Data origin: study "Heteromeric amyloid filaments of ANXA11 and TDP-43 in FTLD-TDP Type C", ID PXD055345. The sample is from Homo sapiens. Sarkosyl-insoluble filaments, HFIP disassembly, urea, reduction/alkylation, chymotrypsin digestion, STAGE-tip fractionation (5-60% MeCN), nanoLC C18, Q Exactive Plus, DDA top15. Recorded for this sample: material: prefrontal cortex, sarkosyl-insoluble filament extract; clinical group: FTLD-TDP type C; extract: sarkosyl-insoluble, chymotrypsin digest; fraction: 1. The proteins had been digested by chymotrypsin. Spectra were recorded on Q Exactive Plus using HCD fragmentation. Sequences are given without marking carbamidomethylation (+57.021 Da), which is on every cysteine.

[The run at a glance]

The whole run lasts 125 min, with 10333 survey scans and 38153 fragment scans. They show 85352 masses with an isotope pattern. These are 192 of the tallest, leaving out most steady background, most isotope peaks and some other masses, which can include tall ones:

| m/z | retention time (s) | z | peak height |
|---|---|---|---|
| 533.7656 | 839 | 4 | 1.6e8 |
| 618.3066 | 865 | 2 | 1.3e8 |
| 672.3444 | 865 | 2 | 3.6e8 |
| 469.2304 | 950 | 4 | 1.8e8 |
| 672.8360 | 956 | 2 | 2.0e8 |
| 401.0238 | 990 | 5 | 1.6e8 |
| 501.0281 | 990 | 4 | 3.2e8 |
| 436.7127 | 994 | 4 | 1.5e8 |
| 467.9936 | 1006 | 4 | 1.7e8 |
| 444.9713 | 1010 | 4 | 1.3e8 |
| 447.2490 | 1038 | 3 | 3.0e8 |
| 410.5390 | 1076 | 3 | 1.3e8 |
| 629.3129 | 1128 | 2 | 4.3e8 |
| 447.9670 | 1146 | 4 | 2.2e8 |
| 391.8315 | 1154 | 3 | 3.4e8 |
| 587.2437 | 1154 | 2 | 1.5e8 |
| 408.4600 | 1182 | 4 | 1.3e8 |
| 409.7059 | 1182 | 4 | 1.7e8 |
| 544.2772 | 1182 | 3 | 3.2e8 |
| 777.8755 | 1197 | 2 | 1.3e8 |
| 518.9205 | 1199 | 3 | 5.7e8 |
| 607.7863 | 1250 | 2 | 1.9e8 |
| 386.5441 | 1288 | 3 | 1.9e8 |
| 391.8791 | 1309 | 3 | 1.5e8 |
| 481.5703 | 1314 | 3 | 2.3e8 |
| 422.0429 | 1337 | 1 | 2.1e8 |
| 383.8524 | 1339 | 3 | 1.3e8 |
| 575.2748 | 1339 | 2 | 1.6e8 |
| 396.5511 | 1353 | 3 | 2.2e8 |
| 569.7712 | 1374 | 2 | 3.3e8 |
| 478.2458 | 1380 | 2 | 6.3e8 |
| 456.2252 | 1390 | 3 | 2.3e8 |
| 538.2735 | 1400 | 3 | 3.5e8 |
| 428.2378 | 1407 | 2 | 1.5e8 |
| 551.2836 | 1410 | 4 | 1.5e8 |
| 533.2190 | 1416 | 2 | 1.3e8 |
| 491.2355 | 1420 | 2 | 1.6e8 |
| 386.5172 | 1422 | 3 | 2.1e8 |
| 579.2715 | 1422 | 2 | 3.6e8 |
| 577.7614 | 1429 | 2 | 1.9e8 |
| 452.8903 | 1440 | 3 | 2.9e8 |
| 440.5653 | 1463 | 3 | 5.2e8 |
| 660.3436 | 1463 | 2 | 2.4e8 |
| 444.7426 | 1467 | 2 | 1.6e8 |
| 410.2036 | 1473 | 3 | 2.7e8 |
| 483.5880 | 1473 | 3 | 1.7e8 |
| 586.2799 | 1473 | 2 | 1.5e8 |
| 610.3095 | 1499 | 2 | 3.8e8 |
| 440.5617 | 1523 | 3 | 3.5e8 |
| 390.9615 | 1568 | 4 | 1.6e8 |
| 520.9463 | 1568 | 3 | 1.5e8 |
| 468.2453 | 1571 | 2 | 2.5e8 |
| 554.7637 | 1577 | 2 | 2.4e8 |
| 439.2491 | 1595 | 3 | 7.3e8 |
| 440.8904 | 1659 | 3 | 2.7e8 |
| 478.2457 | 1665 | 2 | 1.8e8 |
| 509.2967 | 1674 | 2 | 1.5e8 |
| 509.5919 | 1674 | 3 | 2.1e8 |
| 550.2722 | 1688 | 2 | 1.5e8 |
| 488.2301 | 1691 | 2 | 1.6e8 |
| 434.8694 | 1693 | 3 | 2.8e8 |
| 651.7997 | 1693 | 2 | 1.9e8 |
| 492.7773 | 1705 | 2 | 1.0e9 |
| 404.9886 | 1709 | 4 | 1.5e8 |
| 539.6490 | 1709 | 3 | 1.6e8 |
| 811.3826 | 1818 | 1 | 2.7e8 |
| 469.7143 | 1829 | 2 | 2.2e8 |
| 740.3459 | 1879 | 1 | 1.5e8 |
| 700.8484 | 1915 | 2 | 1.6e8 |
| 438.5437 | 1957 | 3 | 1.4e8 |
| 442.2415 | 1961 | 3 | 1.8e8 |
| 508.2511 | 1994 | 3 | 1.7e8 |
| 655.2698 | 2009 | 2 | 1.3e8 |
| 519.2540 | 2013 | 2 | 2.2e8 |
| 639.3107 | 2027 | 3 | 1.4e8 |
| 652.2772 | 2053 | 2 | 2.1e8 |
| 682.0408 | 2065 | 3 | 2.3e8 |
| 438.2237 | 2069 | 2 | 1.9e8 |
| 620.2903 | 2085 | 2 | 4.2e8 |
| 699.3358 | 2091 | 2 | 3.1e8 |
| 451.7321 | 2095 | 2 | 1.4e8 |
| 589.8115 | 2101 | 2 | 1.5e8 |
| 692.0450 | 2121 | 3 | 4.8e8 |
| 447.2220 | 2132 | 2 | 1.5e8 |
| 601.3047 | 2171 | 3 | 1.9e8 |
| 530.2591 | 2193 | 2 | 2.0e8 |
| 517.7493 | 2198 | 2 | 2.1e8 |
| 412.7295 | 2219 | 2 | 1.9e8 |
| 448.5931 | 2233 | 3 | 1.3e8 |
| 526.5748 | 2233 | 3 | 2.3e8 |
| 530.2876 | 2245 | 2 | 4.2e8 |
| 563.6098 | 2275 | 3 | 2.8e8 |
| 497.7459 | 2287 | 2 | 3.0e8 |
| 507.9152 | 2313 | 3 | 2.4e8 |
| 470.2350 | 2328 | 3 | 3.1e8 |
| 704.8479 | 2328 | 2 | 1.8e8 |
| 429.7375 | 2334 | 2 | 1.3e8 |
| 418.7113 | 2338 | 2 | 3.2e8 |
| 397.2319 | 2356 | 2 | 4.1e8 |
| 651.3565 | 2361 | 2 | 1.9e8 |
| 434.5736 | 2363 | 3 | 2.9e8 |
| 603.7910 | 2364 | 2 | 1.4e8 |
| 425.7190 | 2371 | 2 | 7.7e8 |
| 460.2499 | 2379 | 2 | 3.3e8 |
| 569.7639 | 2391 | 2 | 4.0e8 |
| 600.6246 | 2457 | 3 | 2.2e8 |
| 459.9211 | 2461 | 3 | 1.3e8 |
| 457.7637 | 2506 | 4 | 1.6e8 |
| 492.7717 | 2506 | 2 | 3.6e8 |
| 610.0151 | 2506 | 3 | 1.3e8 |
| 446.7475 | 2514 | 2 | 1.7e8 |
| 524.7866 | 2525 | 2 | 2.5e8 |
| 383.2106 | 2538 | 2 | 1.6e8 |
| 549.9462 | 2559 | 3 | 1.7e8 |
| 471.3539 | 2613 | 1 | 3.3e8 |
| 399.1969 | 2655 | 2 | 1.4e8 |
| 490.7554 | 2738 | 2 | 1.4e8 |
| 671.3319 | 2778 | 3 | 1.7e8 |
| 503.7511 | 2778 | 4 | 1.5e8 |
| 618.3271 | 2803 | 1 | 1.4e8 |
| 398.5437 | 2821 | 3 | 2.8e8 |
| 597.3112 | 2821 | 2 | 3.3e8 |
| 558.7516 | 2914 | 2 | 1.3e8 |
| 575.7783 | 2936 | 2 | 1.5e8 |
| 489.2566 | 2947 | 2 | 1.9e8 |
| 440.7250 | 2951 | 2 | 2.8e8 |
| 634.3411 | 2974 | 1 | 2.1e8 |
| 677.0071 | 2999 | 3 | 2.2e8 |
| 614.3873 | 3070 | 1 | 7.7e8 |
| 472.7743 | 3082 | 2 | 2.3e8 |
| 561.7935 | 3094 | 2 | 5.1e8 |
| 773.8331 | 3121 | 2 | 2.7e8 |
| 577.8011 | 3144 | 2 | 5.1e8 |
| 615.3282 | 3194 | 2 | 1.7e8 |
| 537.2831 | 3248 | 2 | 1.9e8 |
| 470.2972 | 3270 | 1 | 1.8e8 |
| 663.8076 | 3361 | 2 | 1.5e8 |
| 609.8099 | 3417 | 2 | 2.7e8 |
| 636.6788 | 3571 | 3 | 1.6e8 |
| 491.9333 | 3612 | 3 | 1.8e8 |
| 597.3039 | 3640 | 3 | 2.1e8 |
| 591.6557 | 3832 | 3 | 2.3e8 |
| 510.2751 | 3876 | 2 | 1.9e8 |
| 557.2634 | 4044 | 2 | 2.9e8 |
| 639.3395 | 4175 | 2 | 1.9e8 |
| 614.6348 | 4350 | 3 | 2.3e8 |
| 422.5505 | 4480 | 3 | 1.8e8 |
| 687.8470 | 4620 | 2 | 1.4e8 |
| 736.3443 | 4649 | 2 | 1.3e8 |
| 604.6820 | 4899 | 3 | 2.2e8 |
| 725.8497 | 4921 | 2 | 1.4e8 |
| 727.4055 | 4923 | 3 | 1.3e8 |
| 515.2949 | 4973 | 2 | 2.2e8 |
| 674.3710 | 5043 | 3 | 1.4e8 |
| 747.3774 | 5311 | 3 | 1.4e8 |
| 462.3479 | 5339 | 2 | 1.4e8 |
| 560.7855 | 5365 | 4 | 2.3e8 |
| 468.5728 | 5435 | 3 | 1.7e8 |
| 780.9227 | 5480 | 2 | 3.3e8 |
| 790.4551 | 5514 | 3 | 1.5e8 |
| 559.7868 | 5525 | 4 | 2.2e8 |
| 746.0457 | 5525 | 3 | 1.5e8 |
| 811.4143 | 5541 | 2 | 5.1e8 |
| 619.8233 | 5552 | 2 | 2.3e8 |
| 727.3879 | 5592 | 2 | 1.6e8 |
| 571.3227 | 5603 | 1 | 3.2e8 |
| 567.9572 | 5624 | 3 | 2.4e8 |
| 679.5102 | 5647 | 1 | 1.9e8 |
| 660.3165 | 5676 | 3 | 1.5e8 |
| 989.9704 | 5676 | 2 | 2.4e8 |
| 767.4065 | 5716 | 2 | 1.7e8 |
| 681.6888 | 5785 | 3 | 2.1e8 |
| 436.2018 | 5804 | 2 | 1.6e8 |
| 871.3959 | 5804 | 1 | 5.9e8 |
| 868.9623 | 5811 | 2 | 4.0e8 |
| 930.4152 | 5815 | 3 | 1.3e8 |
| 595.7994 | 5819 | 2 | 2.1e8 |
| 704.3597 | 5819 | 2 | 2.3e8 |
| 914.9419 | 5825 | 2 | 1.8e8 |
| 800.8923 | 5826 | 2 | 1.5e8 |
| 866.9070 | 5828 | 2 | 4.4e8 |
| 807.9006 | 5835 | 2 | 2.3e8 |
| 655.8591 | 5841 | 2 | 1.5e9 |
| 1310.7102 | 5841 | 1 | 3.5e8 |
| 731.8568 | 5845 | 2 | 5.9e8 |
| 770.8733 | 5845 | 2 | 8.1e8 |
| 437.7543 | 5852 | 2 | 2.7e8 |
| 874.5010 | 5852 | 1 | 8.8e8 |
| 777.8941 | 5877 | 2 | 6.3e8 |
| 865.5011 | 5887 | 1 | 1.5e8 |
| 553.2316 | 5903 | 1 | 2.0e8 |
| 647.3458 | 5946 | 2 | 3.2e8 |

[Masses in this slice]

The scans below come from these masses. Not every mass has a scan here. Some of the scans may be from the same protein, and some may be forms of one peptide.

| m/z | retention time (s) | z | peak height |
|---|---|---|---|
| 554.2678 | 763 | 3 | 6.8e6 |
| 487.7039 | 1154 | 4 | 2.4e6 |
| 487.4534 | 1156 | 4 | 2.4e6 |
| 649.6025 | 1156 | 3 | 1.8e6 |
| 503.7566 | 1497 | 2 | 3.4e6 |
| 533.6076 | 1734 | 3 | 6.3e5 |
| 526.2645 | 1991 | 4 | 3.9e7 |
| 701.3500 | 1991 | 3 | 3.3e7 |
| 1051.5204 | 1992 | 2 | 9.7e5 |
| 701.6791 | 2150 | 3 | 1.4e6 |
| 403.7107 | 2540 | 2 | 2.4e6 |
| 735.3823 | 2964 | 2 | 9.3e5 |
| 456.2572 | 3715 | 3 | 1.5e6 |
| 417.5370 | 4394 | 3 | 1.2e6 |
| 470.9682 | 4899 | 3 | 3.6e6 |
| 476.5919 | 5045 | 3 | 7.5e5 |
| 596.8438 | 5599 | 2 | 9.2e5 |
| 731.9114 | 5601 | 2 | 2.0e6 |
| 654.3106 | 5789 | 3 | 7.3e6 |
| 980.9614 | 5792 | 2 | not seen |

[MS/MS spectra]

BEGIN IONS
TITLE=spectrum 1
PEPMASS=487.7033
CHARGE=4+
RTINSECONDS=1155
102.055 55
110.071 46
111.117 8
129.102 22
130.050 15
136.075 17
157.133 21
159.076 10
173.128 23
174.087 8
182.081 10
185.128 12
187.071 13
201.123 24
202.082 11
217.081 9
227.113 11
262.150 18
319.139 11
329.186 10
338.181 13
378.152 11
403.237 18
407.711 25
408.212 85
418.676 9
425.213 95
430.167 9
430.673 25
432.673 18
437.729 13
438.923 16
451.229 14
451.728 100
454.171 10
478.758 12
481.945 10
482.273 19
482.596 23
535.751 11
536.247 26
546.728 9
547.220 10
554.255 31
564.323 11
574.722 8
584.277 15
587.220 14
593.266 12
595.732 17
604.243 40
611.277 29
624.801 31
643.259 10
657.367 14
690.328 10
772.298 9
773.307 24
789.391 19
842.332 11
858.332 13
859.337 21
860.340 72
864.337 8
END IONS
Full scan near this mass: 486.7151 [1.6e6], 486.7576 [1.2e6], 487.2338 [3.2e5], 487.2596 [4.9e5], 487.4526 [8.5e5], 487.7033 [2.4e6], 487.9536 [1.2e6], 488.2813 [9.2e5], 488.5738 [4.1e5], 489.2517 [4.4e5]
Best hit: NSVHCEHVEDEGESRY isolated at M+1 (prob. 0.99)
From: Acetyl-CoA carboxylase 1 (ACACA, Q13085)
What each peak is: [(182.081, "y1 +Y"), (338.181, "y2 +R"), (425.213, "y3 +S"), (554.255, "y4 +E"), (611.277, "y5 +G"), (202.082, "b2 +NS"), (864.337, "b7"), (432.673, "b7²⁺"), (546.728, "b9²⁺ +VE"), (604.243, "b10²⁺ +D"), (536.247, "y4-H2O"), (593.266, "y5-H2O"), (595.732, "b10-NH3²⁺"), (174.087, "a2"), (102.055, "E immonium"), (110.071, "H immonium"), (136.075, "Y immonium")]

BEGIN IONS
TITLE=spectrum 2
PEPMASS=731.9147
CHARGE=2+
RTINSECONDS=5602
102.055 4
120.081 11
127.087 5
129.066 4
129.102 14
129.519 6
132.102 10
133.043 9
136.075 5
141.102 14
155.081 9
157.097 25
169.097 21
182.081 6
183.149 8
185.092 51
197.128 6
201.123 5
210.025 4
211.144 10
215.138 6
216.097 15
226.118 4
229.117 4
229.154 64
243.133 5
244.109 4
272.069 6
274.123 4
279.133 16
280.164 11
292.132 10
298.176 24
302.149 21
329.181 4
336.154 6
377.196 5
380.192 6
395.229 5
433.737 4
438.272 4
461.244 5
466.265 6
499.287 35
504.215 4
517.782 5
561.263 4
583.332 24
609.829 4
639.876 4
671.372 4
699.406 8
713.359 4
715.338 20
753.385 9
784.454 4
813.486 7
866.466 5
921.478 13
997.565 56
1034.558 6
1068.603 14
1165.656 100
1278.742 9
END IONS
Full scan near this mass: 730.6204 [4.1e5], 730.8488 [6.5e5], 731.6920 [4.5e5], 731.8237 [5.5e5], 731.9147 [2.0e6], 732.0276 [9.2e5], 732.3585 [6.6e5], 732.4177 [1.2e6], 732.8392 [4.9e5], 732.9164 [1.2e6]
Best hit: SPLPAPSPRISDIL (prob. 0.99)
From: Calcium/calmodulin-dependent protein kinase type II subunit beta (CAMK2B, Q13554)
What each peak is: [(132.102, "y1 +L"), (813.486, "y7"), (997.565, "y9 +PS"), (499.287, "y9²⁺"), (1068.603, "y10 +A"), (1165.656, "y11 +P"), (583.332, "y11²⁺"), (1278.742, "y12 +L"), (639.876, "y12²⁺"), (185.092, "b2 +SP"), (298.176, "b3 +L"), (395.229, "b4 +P"), (466.265, "b5 +A"), (609.829, "b12²⁺"), (699.406, "y6-NH3"), (280.164, "b3-H2O"), (157.097, "a2"), (438.272, "a5"), (141.102, "PA-CO internal"), (169.097, "PA internal"), (183.149, "PL-CO internal"), (201.123, "IS internal"), (211.144, "PL internal"), (229.117, "DI internal")]

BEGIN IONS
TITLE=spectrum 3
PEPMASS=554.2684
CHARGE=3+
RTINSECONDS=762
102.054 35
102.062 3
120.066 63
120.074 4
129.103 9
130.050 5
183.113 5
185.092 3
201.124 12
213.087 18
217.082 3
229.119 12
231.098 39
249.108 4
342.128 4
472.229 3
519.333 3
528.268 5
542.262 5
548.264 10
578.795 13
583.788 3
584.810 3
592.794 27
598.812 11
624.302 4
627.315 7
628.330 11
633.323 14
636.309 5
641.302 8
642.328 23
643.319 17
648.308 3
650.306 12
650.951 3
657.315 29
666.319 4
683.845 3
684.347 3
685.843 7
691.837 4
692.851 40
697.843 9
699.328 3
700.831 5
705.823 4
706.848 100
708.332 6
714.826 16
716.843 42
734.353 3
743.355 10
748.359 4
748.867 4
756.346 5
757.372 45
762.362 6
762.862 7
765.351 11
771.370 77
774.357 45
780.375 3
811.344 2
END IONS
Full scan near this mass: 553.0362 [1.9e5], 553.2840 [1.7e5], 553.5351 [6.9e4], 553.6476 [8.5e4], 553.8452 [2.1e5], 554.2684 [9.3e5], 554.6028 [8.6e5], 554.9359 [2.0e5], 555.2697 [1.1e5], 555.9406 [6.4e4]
Best hit: IDGQGRPRTSQSEET (prob. 0.99)
From: Calcium/calmodulin-dependent protein kinase type II subunit beta (CAMK2B, Q13554) (or a close relative)
What each peak is: [(120.066, "y1 +T"), (249.108, "y2 +E"), (624.302, "y11²⁺"), (716.843, "y13²⁺ +GQ"), (774.357, "y14²⁺ +D"), (229.119, "b2 +ID"), (627.315, "b6"), (598.812, "b11²⁺"), (642.328, "b12²⁺ +S"), (706.848, "b13²⁺ +E"), (771.370, "b14²⁺ +E"), (102.054, "y1-H2O"), (231.098, "y2-H2O"), (708.332, "y13-NH3²⁺"), (765.351, "y14-H2O²⁺"), (633.323, "b12-H2O²⁺"), (697.843, "b13-H2O²⁺"), (762.362, "b14-H2O²⁺"), (762.862, "b14-NH3²⁺"), (201.124, "a2"), (548.264, "precursor-H2O³⁺"), (217.082, "SE internal")]

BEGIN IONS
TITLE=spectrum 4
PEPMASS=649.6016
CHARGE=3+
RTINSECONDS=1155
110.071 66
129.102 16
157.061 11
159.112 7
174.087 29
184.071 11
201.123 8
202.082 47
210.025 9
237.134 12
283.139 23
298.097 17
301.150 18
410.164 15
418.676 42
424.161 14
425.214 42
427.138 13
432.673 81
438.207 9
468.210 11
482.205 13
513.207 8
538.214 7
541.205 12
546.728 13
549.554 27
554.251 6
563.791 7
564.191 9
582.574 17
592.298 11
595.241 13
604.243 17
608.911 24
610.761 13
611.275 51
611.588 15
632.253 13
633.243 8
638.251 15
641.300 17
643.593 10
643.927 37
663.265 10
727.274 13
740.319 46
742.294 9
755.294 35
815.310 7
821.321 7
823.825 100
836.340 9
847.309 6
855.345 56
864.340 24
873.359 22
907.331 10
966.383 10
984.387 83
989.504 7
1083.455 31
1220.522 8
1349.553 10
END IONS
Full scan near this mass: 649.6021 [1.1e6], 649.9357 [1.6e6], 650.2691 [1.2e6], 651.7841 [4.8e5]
Best hit: NSVHCEHVEDEGESRY (prob. 0.99)
From: Acetyl-CoA carboxylase 1 (ACACA, Q13085)
What each peak is: [(425.214, "y3 +SRY"), (554.251, "y4 +E"), (611.275, "y5 +G"), (740.319, "y6 +E"), (855.345, "y7 +D"), (984.387, "y8 +E"), (1083.455, "y9 +V"), (1220.522, "y10 +H"), (610.761, "y10²⁺"), (1349.553, "y11 +E"), (755.294, "y12²⁺ +C"), (823.825, "y13²⁺ +H"), (549.554, "y13³⁺"), (873.359, "y14²⁺ +V"), (582.574, "y14³⁺"), (611.588, "y15³⁺ +S"), (202.082, "b2 +NS"), (301.150, "b3 +V"), (438.207, "b4 +H"), (727.274, "b6 +CE"), (864.340, "b7 +H"), (432.673, "b7²⁺"), (482.205, "b8²⁺ +V"), (546.728, "b9²⁺ +E"), (604.243, "b10²⁺ +D"), (966.383, "y8-H2O"), (815.310, "y13-NH3²⁺"), (184.071, "b2-H2O"), (283.139, "b3-H2O"), (847.309, "b7-NH3"), (424.161, "b7-NH3²⁺"), (538.214, "b9-NH3²⁺"), (595.241, "b10-H2O²⁺"), (174.087, "a2"), (836.340, "a7"), (643.593, "precursor-H2O³⁺"), (643.927, "precursor-NH3³⁺"), (237.134, "VH internal"), (298.097, "HC internal"), (427.138, "HCE internal"), (110.071, "H immonium")]

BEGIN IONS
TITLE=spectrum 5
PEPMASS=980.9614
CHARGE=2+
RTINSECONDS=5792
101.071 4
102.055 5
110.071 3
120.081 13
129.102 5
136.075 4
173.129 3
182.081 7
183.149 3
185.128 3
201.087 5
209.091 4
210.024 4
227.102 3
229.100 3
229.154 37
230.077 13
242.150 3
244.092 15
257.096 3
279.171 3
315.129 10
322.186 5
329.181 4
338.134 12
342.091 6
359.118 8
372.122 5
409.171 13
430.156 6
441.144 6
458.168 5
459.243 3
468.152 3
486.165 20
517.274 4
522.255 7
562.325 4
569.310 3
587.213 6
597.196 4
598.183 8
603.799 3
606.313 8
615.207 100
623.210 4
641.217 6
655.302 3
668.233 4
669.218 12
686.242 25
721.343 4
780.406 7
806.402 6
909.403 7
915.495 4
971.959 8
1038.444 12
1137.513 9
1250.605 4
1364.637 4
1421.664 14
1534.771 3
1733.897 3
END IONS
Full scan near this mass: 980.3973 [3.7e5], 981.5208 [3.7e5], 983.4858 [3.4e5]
Best hit: EPEALGNLVEGMDFHRF (prob. 0.99)
From: Calcium/calmodulin-dependent protein kinase type II subunit beta (CAMK2B, Q13554) (or a close relative)
What each peak is: [(322.186, "y2 +RF"), (459.243, "y3 +H"), (606.313, "y4 +F"), (721.343, "y5 +D"), (909.403, "y7 +GM"), (1038.444, "y8 +E"), (1137.513, "y9 +V"), (1250.605, "y10 +L"), (1364.637, "y11 +N"), (1421.664, "y12 +G"), (227.102, "b2 +EP"), (209.091, "b2-H2O"), (338.134, "b3-H2O"), (409.171, "b4-H2O"), (522.255, "b5-H2O"), (806.402, "b8-H2O"), (102.055, "a1"), (971.959, "precursor-H2O²⁺"), (242.150, "ALG internal"), (110.071, "H immonium"), (120.081, "F immonium")]

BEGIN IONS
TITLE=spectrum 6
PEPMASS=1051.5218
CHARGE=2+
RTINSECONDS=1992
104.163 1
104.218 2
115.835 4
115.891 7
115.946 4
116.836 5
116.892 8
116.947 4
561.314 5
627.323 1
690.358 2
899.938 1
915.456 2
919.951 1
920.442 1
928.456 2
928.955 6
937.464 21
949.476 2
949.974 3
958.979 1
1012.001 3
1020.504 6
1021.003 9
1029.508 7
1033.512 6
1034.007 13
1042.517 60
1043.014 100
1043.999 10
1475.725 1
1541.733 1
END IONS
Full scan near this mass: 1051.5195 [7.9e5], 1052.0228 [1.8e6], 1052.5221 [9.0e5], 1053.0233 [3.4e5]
Relative to scan 3, this peptide measures about 441.25 Da heavier. Recurring here: that scan's b6. Shifted by that mass, divided by the ion's charge: that scan's y1 to 561.314 (y4 here), y2 to 690.358 (y5 here), y13²⁺ to 937.464 (y16²⁺ here).
Best hit: IDGQGRPRTSQSEETRVW (prob. 0.90)
From: Calcium/calmodulin-dependent protein kinase type II subunit beta (CAMK2B, Q13554) (or a close relative)
What each peak is: [(561.314, "y4"), (690.358, "y5 +E"), (1475.725, "y12"), (937.464, "y16²⁺"), (627.323, "b6"), (1541.733, "b14"), (899.938, "b16²⁺ +TR"), (949.476, "b17²⁺ +V"), (928.456, "y16-H2O²⁺"), (928.955, "y16-NH3²⁺"), (1042.517, "precursor-H2O²⁺"), (1043.014, "precursor-NH3²⁺"), (949.974, "b17²⁺+i")]

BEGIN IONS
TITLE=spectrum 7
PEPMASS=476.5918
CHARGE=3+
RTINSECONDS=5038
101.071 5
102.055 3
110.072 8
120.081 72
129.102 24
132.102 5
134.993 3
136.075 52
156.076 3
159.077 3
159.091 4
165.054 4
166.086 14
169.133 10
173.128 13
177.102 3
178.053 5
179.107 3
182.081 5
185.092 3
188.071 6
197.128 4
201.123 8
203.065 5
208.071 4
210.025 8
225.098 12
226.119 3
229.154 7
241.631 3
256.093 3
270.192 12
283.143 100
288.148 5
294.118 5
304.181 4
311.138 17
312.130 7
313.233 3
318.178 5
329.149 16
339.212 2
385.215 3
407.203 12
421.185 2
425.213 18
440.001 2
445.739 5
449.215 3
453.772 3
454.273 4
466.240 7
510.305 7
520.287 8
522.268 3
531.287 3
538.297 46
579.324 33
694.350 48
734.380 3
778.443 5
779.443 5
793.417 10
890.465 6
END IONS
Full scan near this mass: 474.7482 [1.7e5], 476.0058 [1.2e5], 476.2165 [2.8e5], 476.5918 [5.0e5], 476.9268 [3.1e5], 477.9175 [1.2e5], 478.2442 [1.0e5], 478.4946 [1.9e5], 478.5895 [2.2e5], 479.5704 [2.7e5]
Best hit: SHSLLPVDIRQY (prob. 0.99)
From: Signal transducer and activator of transcription 2 (STAT2, P52630)
What each peak is: [(182.081, "y1 +Y"), (466.240, "y3 +RQ"), (579.324, "y4 +I"), (694.350, "y5 +D"), (793.417, "y6 +V"), (890.465, "y7 +P"), (445.739, "y7²⁺"), (225.098, "b2 +SH"), (312.130, "b3 +S"), (425.213, "b4 +L"), (538.297, "b5 +L"), (318.178, "b6²⁺ +P"), (449.215, "y3-NH3"), (294.118, "b3-H2O"), (407.203, "b4-H2O"), (520.287, "b5-H2O"), (510.305, "a5"), (169.133, "PV-CO internal"), (173.128, "SL-CO internal"), (197.128, "PV internal"), (201.123, "SL internal"), (270.192, "IR internal"), (101.071, "Q immonium"), (110.072, "H immonium"), (136.075, "Y immonium")]

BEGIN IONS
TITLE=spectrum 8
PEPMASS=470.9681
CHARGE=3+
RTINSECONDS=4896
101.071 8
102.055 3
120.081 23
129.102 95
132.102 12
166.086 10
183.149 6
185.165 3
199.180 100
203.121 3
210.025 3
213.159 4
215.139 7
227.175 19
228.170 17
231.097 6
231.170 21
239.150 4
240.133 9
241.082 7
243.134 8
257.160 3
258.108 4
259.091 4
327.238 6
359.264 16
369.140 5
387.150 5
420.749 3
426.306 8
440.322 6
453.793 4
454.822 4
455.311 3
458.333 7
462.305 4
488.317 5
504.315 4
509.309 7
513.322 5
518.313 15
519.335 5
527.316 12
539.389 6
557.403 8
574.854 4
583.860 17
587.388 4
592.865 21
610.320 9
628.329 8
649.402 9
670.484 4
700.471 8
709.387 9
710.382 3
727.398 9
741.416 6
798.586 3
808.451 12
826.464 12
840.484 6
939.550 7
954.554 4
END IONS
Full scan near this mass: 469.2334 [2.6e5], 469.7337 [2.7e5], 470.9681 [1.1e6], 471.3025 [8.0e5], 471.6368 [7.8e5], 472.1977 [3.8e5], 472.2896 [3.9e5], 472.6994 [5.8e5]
Best hit: LIEEQKIVVKVL (prob. 0.99)
From: Large ribosomal subunit protein eL34 (RPL34, P49207)
What each peak is: [(132.102, "y1 +L"), (231.170, "y2 +V"), (359.264, "y3 +K"), (458.333, "y4 +V"), (557.403, "y5 +V"), (670.484, "y6 +I"), (798.586, "y7 +K"), (592.865, "y10²⁺ +EEQ"), (649.402, "y11²⁺ +I"), (227.175, "b2 +LI"), (741.416, "b6"), (213.159, "y2-H2O"), (440.322, "y4-H2O"), (455.311, "y8-NH3²⁺"), (519.335, "y9-H2O²⁺"), (583.860, "y10-H2O²⁺"), (199.180, "a2"), (215.139, "IE-CO internal"), (228.170, "VK internal"), (231.097, "EE-CO internal"), (241.082, "EE-H2O internal"), (243.134, "IE internal"), (257.160, "QK internal"), (258.108, "EQ internal"), (259.091, "EE internal"), (327.238, "VVK internal"), (369.140, "EEQ-H2O internal"), (387.150, "EEQ internal"), (426.306, "VVKV internal"), (101.071, "Q immonium"), (102.055, "E immonium")]

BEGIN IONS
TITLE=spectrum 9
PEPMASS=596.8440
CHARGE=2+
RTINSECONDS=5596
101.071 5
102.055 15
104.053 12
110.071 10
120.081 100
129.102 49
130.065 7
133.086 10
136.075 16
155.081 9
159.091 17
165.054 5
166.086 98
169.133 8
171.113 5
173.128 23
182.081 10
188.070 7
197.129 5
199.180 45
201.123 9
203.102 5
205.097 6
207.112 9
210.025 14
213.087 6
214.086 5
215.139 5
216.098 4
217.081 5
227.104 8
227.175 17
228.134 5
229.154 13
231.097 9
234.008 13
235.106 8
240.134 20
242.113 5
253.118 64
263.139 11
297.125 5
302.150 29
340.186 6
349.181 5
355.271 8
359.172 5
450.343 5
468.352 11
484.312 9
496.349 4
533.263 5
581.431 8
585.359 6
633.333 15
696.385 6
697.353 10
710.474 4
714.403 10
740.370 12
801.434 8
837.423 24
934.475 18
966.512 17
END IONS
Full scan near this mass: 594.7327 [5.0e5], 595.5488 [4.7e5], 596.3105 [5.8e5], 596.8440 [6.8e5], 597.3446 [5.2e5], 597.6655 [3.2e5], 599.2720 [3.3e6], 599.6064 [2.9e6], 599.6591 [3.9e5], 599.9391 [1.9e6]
Best hit: LIKLLETESF (prob. 0.99)
From: Acetyl-CoA carboxylase 1 (ACACA, Q13085)
What each peak is: [(166.086, "y1 +F"), (253.118, "y2 +S"), (966.512, "y8"), (227.175, "b2 +LI"), (355.271, "b3 +K"), (468.352, "b4 +L"), (581.431, "b5 +L"), (710.474, "b6 +E"), (235.106, "y2-H2O"), (450.343, "b4-H2O"), (199.180, "a2"), (203.102, "ET-CO internal"), (213.087, "ET-H2O internal"), (217.081, "ES internal"), (231.097, "ET internal"), (484.312, "KLLE internal"), (102.055, "E immonium"), (120.081, "F immonium")]

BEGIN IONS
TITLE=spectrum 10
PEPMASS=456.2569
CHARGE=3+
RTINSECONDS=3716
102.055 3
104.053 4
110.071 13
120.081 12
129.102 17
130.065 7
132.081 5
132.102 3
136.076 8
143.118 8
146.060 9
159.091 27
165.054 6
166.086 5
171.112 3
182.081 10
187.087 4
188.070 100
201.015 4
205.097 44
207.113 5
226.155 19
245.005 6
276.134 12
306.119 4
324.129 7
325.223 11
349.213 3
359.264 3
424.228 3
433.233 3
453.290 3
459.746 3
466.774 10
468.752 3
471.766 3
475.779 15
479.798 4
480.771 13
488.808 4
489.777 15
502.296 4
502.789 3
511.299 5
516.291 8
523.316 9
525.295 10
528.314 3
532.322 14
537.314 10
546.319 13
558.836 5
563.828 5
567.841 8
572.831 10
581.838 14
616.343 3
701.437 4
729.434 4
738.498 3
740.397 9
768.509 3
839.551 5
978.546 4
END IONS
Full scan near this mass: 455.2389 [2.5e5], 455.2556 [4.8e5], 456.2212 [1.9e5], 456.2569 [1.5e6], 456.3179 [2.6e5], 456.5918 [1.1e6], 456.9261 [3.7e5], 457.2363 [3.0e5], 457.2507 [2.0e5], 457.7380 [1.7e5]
Best hit: EGHTKRVGIIAW (prob. 0.90)
From: Coronin-1B (CORO1B, Q9BR76)
What each peak is: [(205.097, "y1 +W"), (276.134, "y2 +A"), (324.129, "b3 +EGH"), (433.233, "b8²⁺"), (978.546, "b9 +I"), (489.777, "b9²⁺"), (546.319, "b10²⁺ +I"), (581.838, "b11²⁺ +A"), (187.087, "y1-H2O"), (306.119, "b3-H2O"), (424.228, "b8-H2O²⁺"), (480.771, "b9-H2O²⁺"), (537.314, "b10-H2O²⁺"), (572.831, "b11-H2O²⁺"), (102.055, "a1"), (110.071, "H immonium"), (159.091, "W immonium")]

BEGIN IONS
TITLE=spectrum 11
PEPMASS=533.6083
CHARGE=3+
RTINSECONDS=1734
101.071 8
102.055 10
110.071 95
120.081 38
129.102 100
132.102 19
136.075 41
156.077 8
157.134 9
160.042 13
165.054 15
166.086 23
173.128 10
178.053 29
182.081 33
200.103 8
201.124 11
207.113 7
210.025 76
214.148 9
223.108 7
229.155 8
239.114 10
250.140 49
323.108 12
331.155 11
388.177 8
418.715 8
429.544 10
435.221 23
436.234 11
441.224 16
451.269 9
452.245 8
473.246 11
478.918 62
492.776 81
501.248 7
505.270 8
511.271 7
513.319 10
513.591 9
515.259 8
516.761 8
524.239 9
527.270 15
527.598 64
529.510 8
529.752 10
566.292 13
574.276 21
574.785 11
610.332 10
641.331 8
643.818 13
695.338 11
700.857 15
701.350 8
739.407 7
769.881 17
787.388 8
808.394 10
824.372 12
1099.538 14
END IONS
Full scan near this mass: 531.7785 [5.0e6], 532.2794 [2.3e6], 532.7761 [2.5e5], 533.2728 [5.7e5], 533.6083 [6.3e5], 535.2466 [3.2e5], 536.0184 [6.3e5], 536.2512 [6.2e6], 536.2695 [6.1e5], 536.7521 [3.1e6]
Best hit: RARDKFEEDRIY isolated at M+1 (prob. 0.99)
From: Acetyl-CoA carboxylase 1 (ACACA, Q13085)
What each peak is: [(182.081, "y1 +Y"), (451.269, "y3 +RI"), (566.292, "y4 +D"), (695.338, "y5 +E"), (824.372, "y6 +E"), (1099.538, "y8 +KF"), (250.140, "b4²⁺"), (452.245, "b7²⁺ +KFE"), (516.761, "b8²⁺ +E"), (574.276, "b9²⁺ +D"), (610.332, "b5-NH3"), (643.818, "b10-NH3²⁺"), (527.270, "precursor-H2O³⁺"), (527.598, "precursor-NH3³⁺"), (102.055, "E immonium"), (120.081, "F immonium"), (136.075, "Y immonium")]

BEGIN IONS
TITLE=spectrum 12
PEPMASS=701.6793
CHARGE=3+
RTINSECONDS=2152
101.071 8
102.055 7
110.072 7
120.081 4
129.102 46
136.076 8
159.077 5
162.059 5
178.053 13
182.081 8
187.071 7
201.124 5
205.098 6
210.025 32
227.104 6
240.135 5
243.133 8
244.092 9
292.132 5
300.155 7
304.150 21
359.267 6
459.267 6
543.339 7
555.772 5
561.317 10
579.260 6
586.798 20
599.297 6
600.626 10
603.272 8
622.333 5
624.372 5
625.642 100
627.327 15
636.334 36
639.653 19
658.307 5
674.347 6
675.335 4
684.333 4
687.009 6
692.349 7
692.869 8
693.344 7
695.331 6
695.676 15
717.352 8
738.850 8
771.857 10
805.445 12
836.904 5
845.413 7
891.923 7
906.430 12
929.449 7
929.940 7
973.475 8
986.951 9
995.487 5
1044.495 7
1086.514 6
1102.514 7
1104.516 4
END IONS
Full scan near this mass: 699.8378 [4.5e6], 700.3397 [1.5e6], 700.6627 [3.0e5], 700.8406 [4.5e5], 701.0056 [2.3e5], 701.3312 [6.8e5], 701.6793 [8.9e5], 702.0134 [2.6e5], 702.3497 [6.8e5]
Compared with scan 3, the neutral mass is about 442.23 Da heavier. Recurring here: that scan's b6. Moved by the same mass, divided by the ion's charge: that scan's y11²⁺ to 845.413 (y14²⁺ here), y14²⁺ to 995.487 (y17²⁺ here).
Best hit: IDGQGRPRTSQ(deam)SEETRVW (prob. 0.60)
From: Calcium/calmodulin-dependent protein kinase type II subunit beta (CAMK2B, Q13554) (or a close relative), if the peptide is right
What each peak is: [(205.098, "y1 +W"), (561.317, "y4 +TRV"), (906.430, "y7 +SEE"), (738.850, "y12²⁺"), (845.413, "y14²⁺ +GR"), (625.642, "y16³⁺ +GQ"), (995.487, "y17²⁺ +D"), (627.327, "b6"), (599.297, "b11²⁺"), (771.857, "b14²⁺ +SEE"), (1104.516, "y9-H2O"), (603.272, "y10-H2O²⁺"), (836.904, "y14-NH3²⁺"), (929.449, "y16-NH3²⁺"), (986.951, "y17-NH3²⁺"), (891.923, "b16-NH3²⁺"), (201.124, "a2"), (695.676, "precursor-H2O³⁺"), (101.071, "Q immonium"), (102.055, "E immonium")]

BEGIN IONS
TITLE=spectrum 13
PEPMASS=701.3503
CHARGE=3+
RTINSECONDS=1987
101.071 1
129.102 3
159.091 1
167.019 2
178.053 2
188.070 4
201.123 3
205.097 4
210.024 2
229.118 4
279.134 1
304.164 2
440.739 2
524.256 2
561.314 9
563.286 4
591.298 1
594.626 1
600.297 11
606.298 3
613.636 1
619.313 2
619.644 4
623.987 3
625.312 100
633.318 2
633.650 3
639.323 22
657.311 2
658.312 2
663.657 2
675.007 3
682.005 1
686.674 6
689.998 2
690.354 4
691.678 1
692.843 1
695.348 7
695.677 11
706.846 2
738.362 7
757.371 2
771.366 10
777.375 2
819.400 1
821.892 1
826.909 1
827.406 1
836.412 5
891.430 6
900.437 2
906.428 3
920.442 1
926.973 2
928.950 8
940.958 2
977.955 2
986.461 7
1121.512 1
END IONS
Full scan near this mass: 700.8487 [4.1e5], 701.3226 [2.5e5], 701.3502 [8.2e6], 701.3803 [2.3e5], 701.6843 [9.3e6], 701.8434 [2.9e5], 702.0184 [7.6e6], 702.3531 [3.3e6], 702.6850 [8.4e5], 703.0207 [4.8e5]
Relative to scan 3, this peptide measures about 441.25 Da heavier. Recurring here: scan 3's b2, b13²⁺ and b14²⁺. Shifted by that mass: that scan's y1 to 561.314 (y4 here), y2 to 690.354 (y5 here).
Best hit: IDGQGRPRTSQSEETRVW (prob. 0.99)
From: Calcium/calmodulin-dependent protein kinase type II subunit beta (CAMK2B, Q13554) (or a close relative)
What each peak is: [(205.097, "y1 +W"), (304.164, "y2 +V"), (561.314, "y4 +TR"), (690.354, "y5 +E"), (819.400, "y6 +E"), (906.428, "y7 +S"), (1121.512, "y9 +SQ"), (738.362, "y12²⁺ +PRT"), (625.312, "y16³⁺"), (663.657, "y17³⁺ +D"), (229.118, "b2 +ID"), (440.739, "b8²⁺"), (706.846, "b13²⁺"), (771.366, "b14²⁺ +E"), (821.892, "b15²⁺ +T"), (836.412, "y14-NH3²⁺"), (900.437, "y15-NH3²⁺"), (928.950, "y16-NH3²⁺"), (986.461, "y17-NH3²⁺"), (633.318, "b12-H2O²⁺"), (891.430, "b16-NH3²⁺"), (940.958, "b17-NH3²⁺"), (201.123, "a2"), (695.348, "precursor-H2O³⁺"), (695.677, "precursor-NH3³⁺"), (101.071, "Q immonium"), (159.091, "W immonium")]

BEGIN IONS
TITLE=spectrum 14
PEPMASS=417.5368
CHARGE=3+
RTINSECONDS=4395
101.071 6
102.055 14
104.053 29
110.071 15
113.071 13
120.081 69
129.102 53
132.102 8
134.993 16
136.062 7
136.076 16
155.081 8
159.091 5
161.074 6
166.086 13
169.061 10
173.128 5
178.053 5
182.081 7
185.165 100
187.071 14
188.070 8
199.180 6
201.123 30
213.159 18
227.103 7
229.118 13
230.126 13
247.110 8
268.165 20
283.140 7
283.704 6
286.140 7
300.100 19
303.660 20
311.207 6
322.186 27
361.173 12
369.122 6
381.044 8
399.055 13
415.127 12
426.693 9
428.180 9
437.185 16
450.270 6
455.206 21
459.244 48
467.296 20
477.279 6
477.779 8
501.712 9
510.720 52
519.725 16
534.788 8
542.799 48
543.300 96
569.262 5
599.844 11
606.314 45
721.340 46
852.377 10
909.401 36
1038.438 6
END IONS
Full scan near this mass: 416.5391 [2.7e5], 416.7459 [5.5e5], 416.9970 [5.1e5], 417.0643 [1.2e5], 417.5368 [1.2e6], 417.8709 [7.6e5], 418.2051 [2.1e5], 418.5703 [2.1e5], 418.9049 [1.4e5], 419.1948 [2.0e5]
Compared with scan 5, the neutral mass is about 710.32 Da lighter. The peaks in common include that scan's y2, y3, y4, y5, y7 and y8.
Best hit: LVEGMDFHRF (prob. 0.99)
From: Calcium/calmodulin-dependent protein kinase type II subunit beta (CAMK2B, Q13554) (or a close relative)
What each peak is: [(166.086, "y1 +F"), (322.186, "y2 +R"), (459.244, "y3 +H"), (230.126, "y3²⁺"), (606.314, "y4 +F"), (303.660, "y4²⁺"), (721.340, "y5 +D"), (361.173, "y5²⁺"), (852.377, "y6 +M"), (426.693, "y6²⁺"), (909.401, "y7 +G"), (455.206, "y7²⁺"), (1038.438, "y8 +E"), (519.725, "y8²⁺"), (569.262, "y9²⁺ +V"), (213.159, "b2 +LV"), (510.720, "y8-H2O²⁺"), (185.165, "a2"), (169.061, "EG-H2O internal"), (187.071, "EG internal"), (201.123, "VE-CO internal"), (229.118, "VE internal"), (286.140, "VEG internal"), (102.055, "E immonium"), (104.053, "M immonium"), (110.071, "H immonium"), (120.081, "F immonium")]

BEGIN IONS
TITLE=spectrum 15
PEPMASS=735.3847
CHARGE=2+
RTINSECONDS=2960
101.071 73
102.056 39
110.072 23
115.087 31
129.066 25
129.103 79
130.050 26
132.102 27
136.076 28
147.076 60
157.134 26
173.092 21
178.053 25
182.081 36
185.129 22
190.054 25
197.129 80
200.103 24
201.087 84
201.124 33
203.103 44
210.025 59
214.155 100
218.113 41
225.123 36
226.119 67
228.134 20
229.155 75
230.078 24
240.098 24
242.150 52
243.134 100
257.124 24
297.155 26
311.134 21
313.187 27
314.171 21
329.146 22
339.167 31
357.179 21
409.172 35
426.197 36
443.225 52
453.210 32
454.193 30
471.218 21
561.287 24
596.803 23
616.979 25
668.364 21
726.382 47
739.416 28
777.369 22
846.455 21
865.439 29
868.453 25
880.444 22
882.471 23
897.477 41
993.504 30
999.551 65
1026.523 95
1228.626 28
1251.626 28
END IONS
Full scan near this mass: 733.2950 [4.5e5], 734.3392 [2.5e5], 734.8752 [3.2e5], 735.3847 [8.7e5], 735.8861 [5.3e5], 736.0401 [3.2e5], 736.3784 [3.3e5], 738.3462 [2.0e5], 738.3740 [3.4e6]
Best hit: QLDNPSKVQQAEL (prob. 0.90)
From: Acetyl-CoA carboxylase 1 (ACACA, Q13085)
What each peak is: [(132.102, "y1 +L"), (999.551, "y9"), (1228.626, "y11 +DN"), (242.150, "b2 +QL"), (357.179, "b3 +D"), (471.218, "b4 +N"), (882.471, "b8"), (243.134, "y2-H2O"), (314.171, "y3-H2O"), (225.123, "b2-NH3"), (339.167, "b3-H2O"), (453.210, "b4-H2O"), (454.193, "b4-NH3"), (865.439, "b8-NH3"), (993.504, "b9-NH3"), (561.287, "b10-NH3²⁺"), (596.803, "b11-NH3²⁺"), (101.071, "a1"), (214.155, "a2"), (443.225, "a4"), (726.382, "precursor-H2O²⁺"), (311.134, "QAE-H2O internal"), (313.187, "PSK internal"), (329.146, "QAE internal"), (102.056, "E immonium")]

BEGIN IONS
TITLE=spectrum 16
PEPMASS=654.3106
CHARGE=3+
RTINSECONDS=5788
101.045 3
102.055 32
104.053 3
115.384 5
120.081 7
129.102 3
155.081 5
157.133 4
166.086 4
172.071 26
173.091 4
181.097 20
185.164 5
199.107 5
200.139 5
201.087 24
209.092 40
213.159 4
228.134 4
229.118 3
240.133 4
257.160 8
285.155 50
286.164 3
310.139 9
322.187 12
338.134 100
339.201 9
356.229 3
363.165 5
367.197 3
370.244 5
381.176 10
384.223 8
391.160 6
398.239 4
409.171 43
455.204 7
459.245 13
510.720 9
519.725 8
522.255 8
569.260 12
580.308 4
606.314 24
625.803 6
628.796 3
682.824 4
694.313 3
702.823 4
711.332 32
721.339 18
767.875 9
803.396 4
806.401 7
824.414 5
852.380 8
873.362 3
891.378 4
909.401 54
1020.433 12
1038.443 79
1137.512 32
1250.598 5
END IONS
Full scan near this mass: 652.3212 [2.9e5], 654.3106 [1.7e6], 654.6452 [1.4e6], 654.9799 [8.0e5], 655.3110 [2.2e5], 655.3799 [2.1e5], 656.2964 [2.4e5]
The same neutral mass as scan 5, in a different charge state and at about the same time. The peaks in common include that scan's y2, y3, y4, y5, y7, y8, y9 and y10.
Best hit: EPEALGNLVEGMDFHRF (prob. 0.99)
From: Calcium/calmodulin-dependent protein kinase type II subunit beta (CAMK2B, Q13554) (or a close relative)
What each peak is: [(166.086, "y1 +F"), (322.187, "y2 +R"), (459.245, "y3 +H"), (606.314, "y4 +F"), (721.339, "y5 +D"), (852.380, "y6 +M"), (909.401, "y7 +G"), (455.204, "y7²⁺"), (1038.443, "y8 +E"), (519.725, "y8²⁺"), (1137.512, "y9 +V"), (569.260, "y9²⁺"), (1250.598, "y10 +L"), (625.803, "y10²⁺"), (682.824, "y11²⁺ +N"), (767.875, "y13²⁺ +LG"), (803.396, "y14²⁺ +A"), (711.332, "b7"), (824.414, "b8 +L"), (1020.433, "y8-H2O"), (510.720, "y8-H2O²⁺"), (702.823, "y12-NH3²⁺"), (209.092, "b2-H2O"), (338.134, "b3-H2O"), (409.171, "b4-H2O"), (522.255, "b5-H2O"), (806.401, "b8-H2O"), (102.055, "a1"), (199.107, "a2"), (172.071, "GN internal"), (173.091, "EA-CO internal"), (185.164, "LV-CO internal"), (200.139, "NL-CO internal"), (201.087, "EA internal"), (213.159, "LV internal"), (228.134, "NL internal"), (229.118, "VE internal"), (285.155, "LGN internal"), (384.223, "GNLV internal"), (398.239, "LGNL internal"), (104.053, "M immonium"), (120.081, "F immonium")]

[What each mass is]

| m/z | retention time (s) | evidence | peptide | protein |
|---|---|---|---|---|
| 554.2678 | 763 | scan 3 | IDGQGRPRTSQSEET | CAMK2B (or a close relative) |
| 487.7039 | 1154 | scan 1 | NSVHCEHVEDEGESRY isolated at M+1 | ACACA |
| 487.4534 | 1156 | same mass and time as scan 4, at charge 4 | NSVHCEHVEDEGESRY | ACACA |
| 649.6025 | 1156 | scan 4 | NSVHCEHVEDEGESRY | ACACA |
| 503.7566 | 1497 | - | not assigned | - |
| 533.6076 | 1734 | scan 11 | RARDKFEEDRIY isolated at M+1 | ACACA |
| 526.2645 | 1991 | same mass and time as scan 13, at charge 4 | IDGQGRPRTSQSEETRVW | CAMK2B (or a close relative) |
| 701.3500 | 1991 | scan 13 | IDGQGRPRTSQSEETRVW | CAMK2B (or a close relative) |
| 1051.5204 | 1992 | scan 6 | IDGQGRPRTSQSEETRVW | CAMK2B (or a close relative) |
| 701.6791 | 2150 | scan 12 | IDGQGRPRTSQ(deam)SEETRVW (uncertain) | CAMK2B (or a close relative), if the peptide is right |
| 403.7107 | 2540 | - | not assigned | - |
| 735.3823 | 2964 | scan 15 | QLDNPSKVQQAEL | ACACA |
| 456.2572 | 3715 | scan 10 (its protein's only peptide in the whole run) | EGHTKRVGIIAW | CORO1B (rests on one peptide) |
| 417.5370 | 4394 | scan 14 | LVEGMDFHRF | CAMK2B (or a close relative) |
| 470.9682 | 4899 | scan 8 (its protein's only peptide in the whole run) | LIEEQKIVVKVL | RPL34 (rests on one peptide) |
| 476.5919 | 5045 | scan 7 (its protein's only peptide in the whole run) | SHSLLPVDIRQY | STAT2 (rests on one peptide) |
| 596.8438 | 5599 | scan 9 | LIKLLETESF | ACACA |
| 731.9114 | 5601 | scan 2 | SPLPAPSPRISDIL | CAMK2B |
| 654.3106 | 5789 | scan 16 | EPEALGNLVEGMDFHRF | CAMK2B (or a close relative) |
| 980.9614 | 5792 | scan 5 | EPEALGNLVEGMDFHRF | CAMK2B (or a close relative) |

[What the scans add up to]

- Scans 1, 4, 9, 11 and 15: 4 peptides of Acetyl-CoA carboxylase 1 (ACACA, Q13085). These scans cover residues 594-603, 819-831, 1359-1370 and 1765-1780 of its 2346 residues.
- Scans 2, 3, 5, 6, 13, 14 and 16: 5 peptides of Calcium/calmodulin-dependent protein kinase type II subunit beta (CAMK2B, Q13554). These scans cover residues 441-454, 569-585 and 626-643 of its 666 residues. 4 of the peptides could also come from a close relative. Scan 12 may belong here too.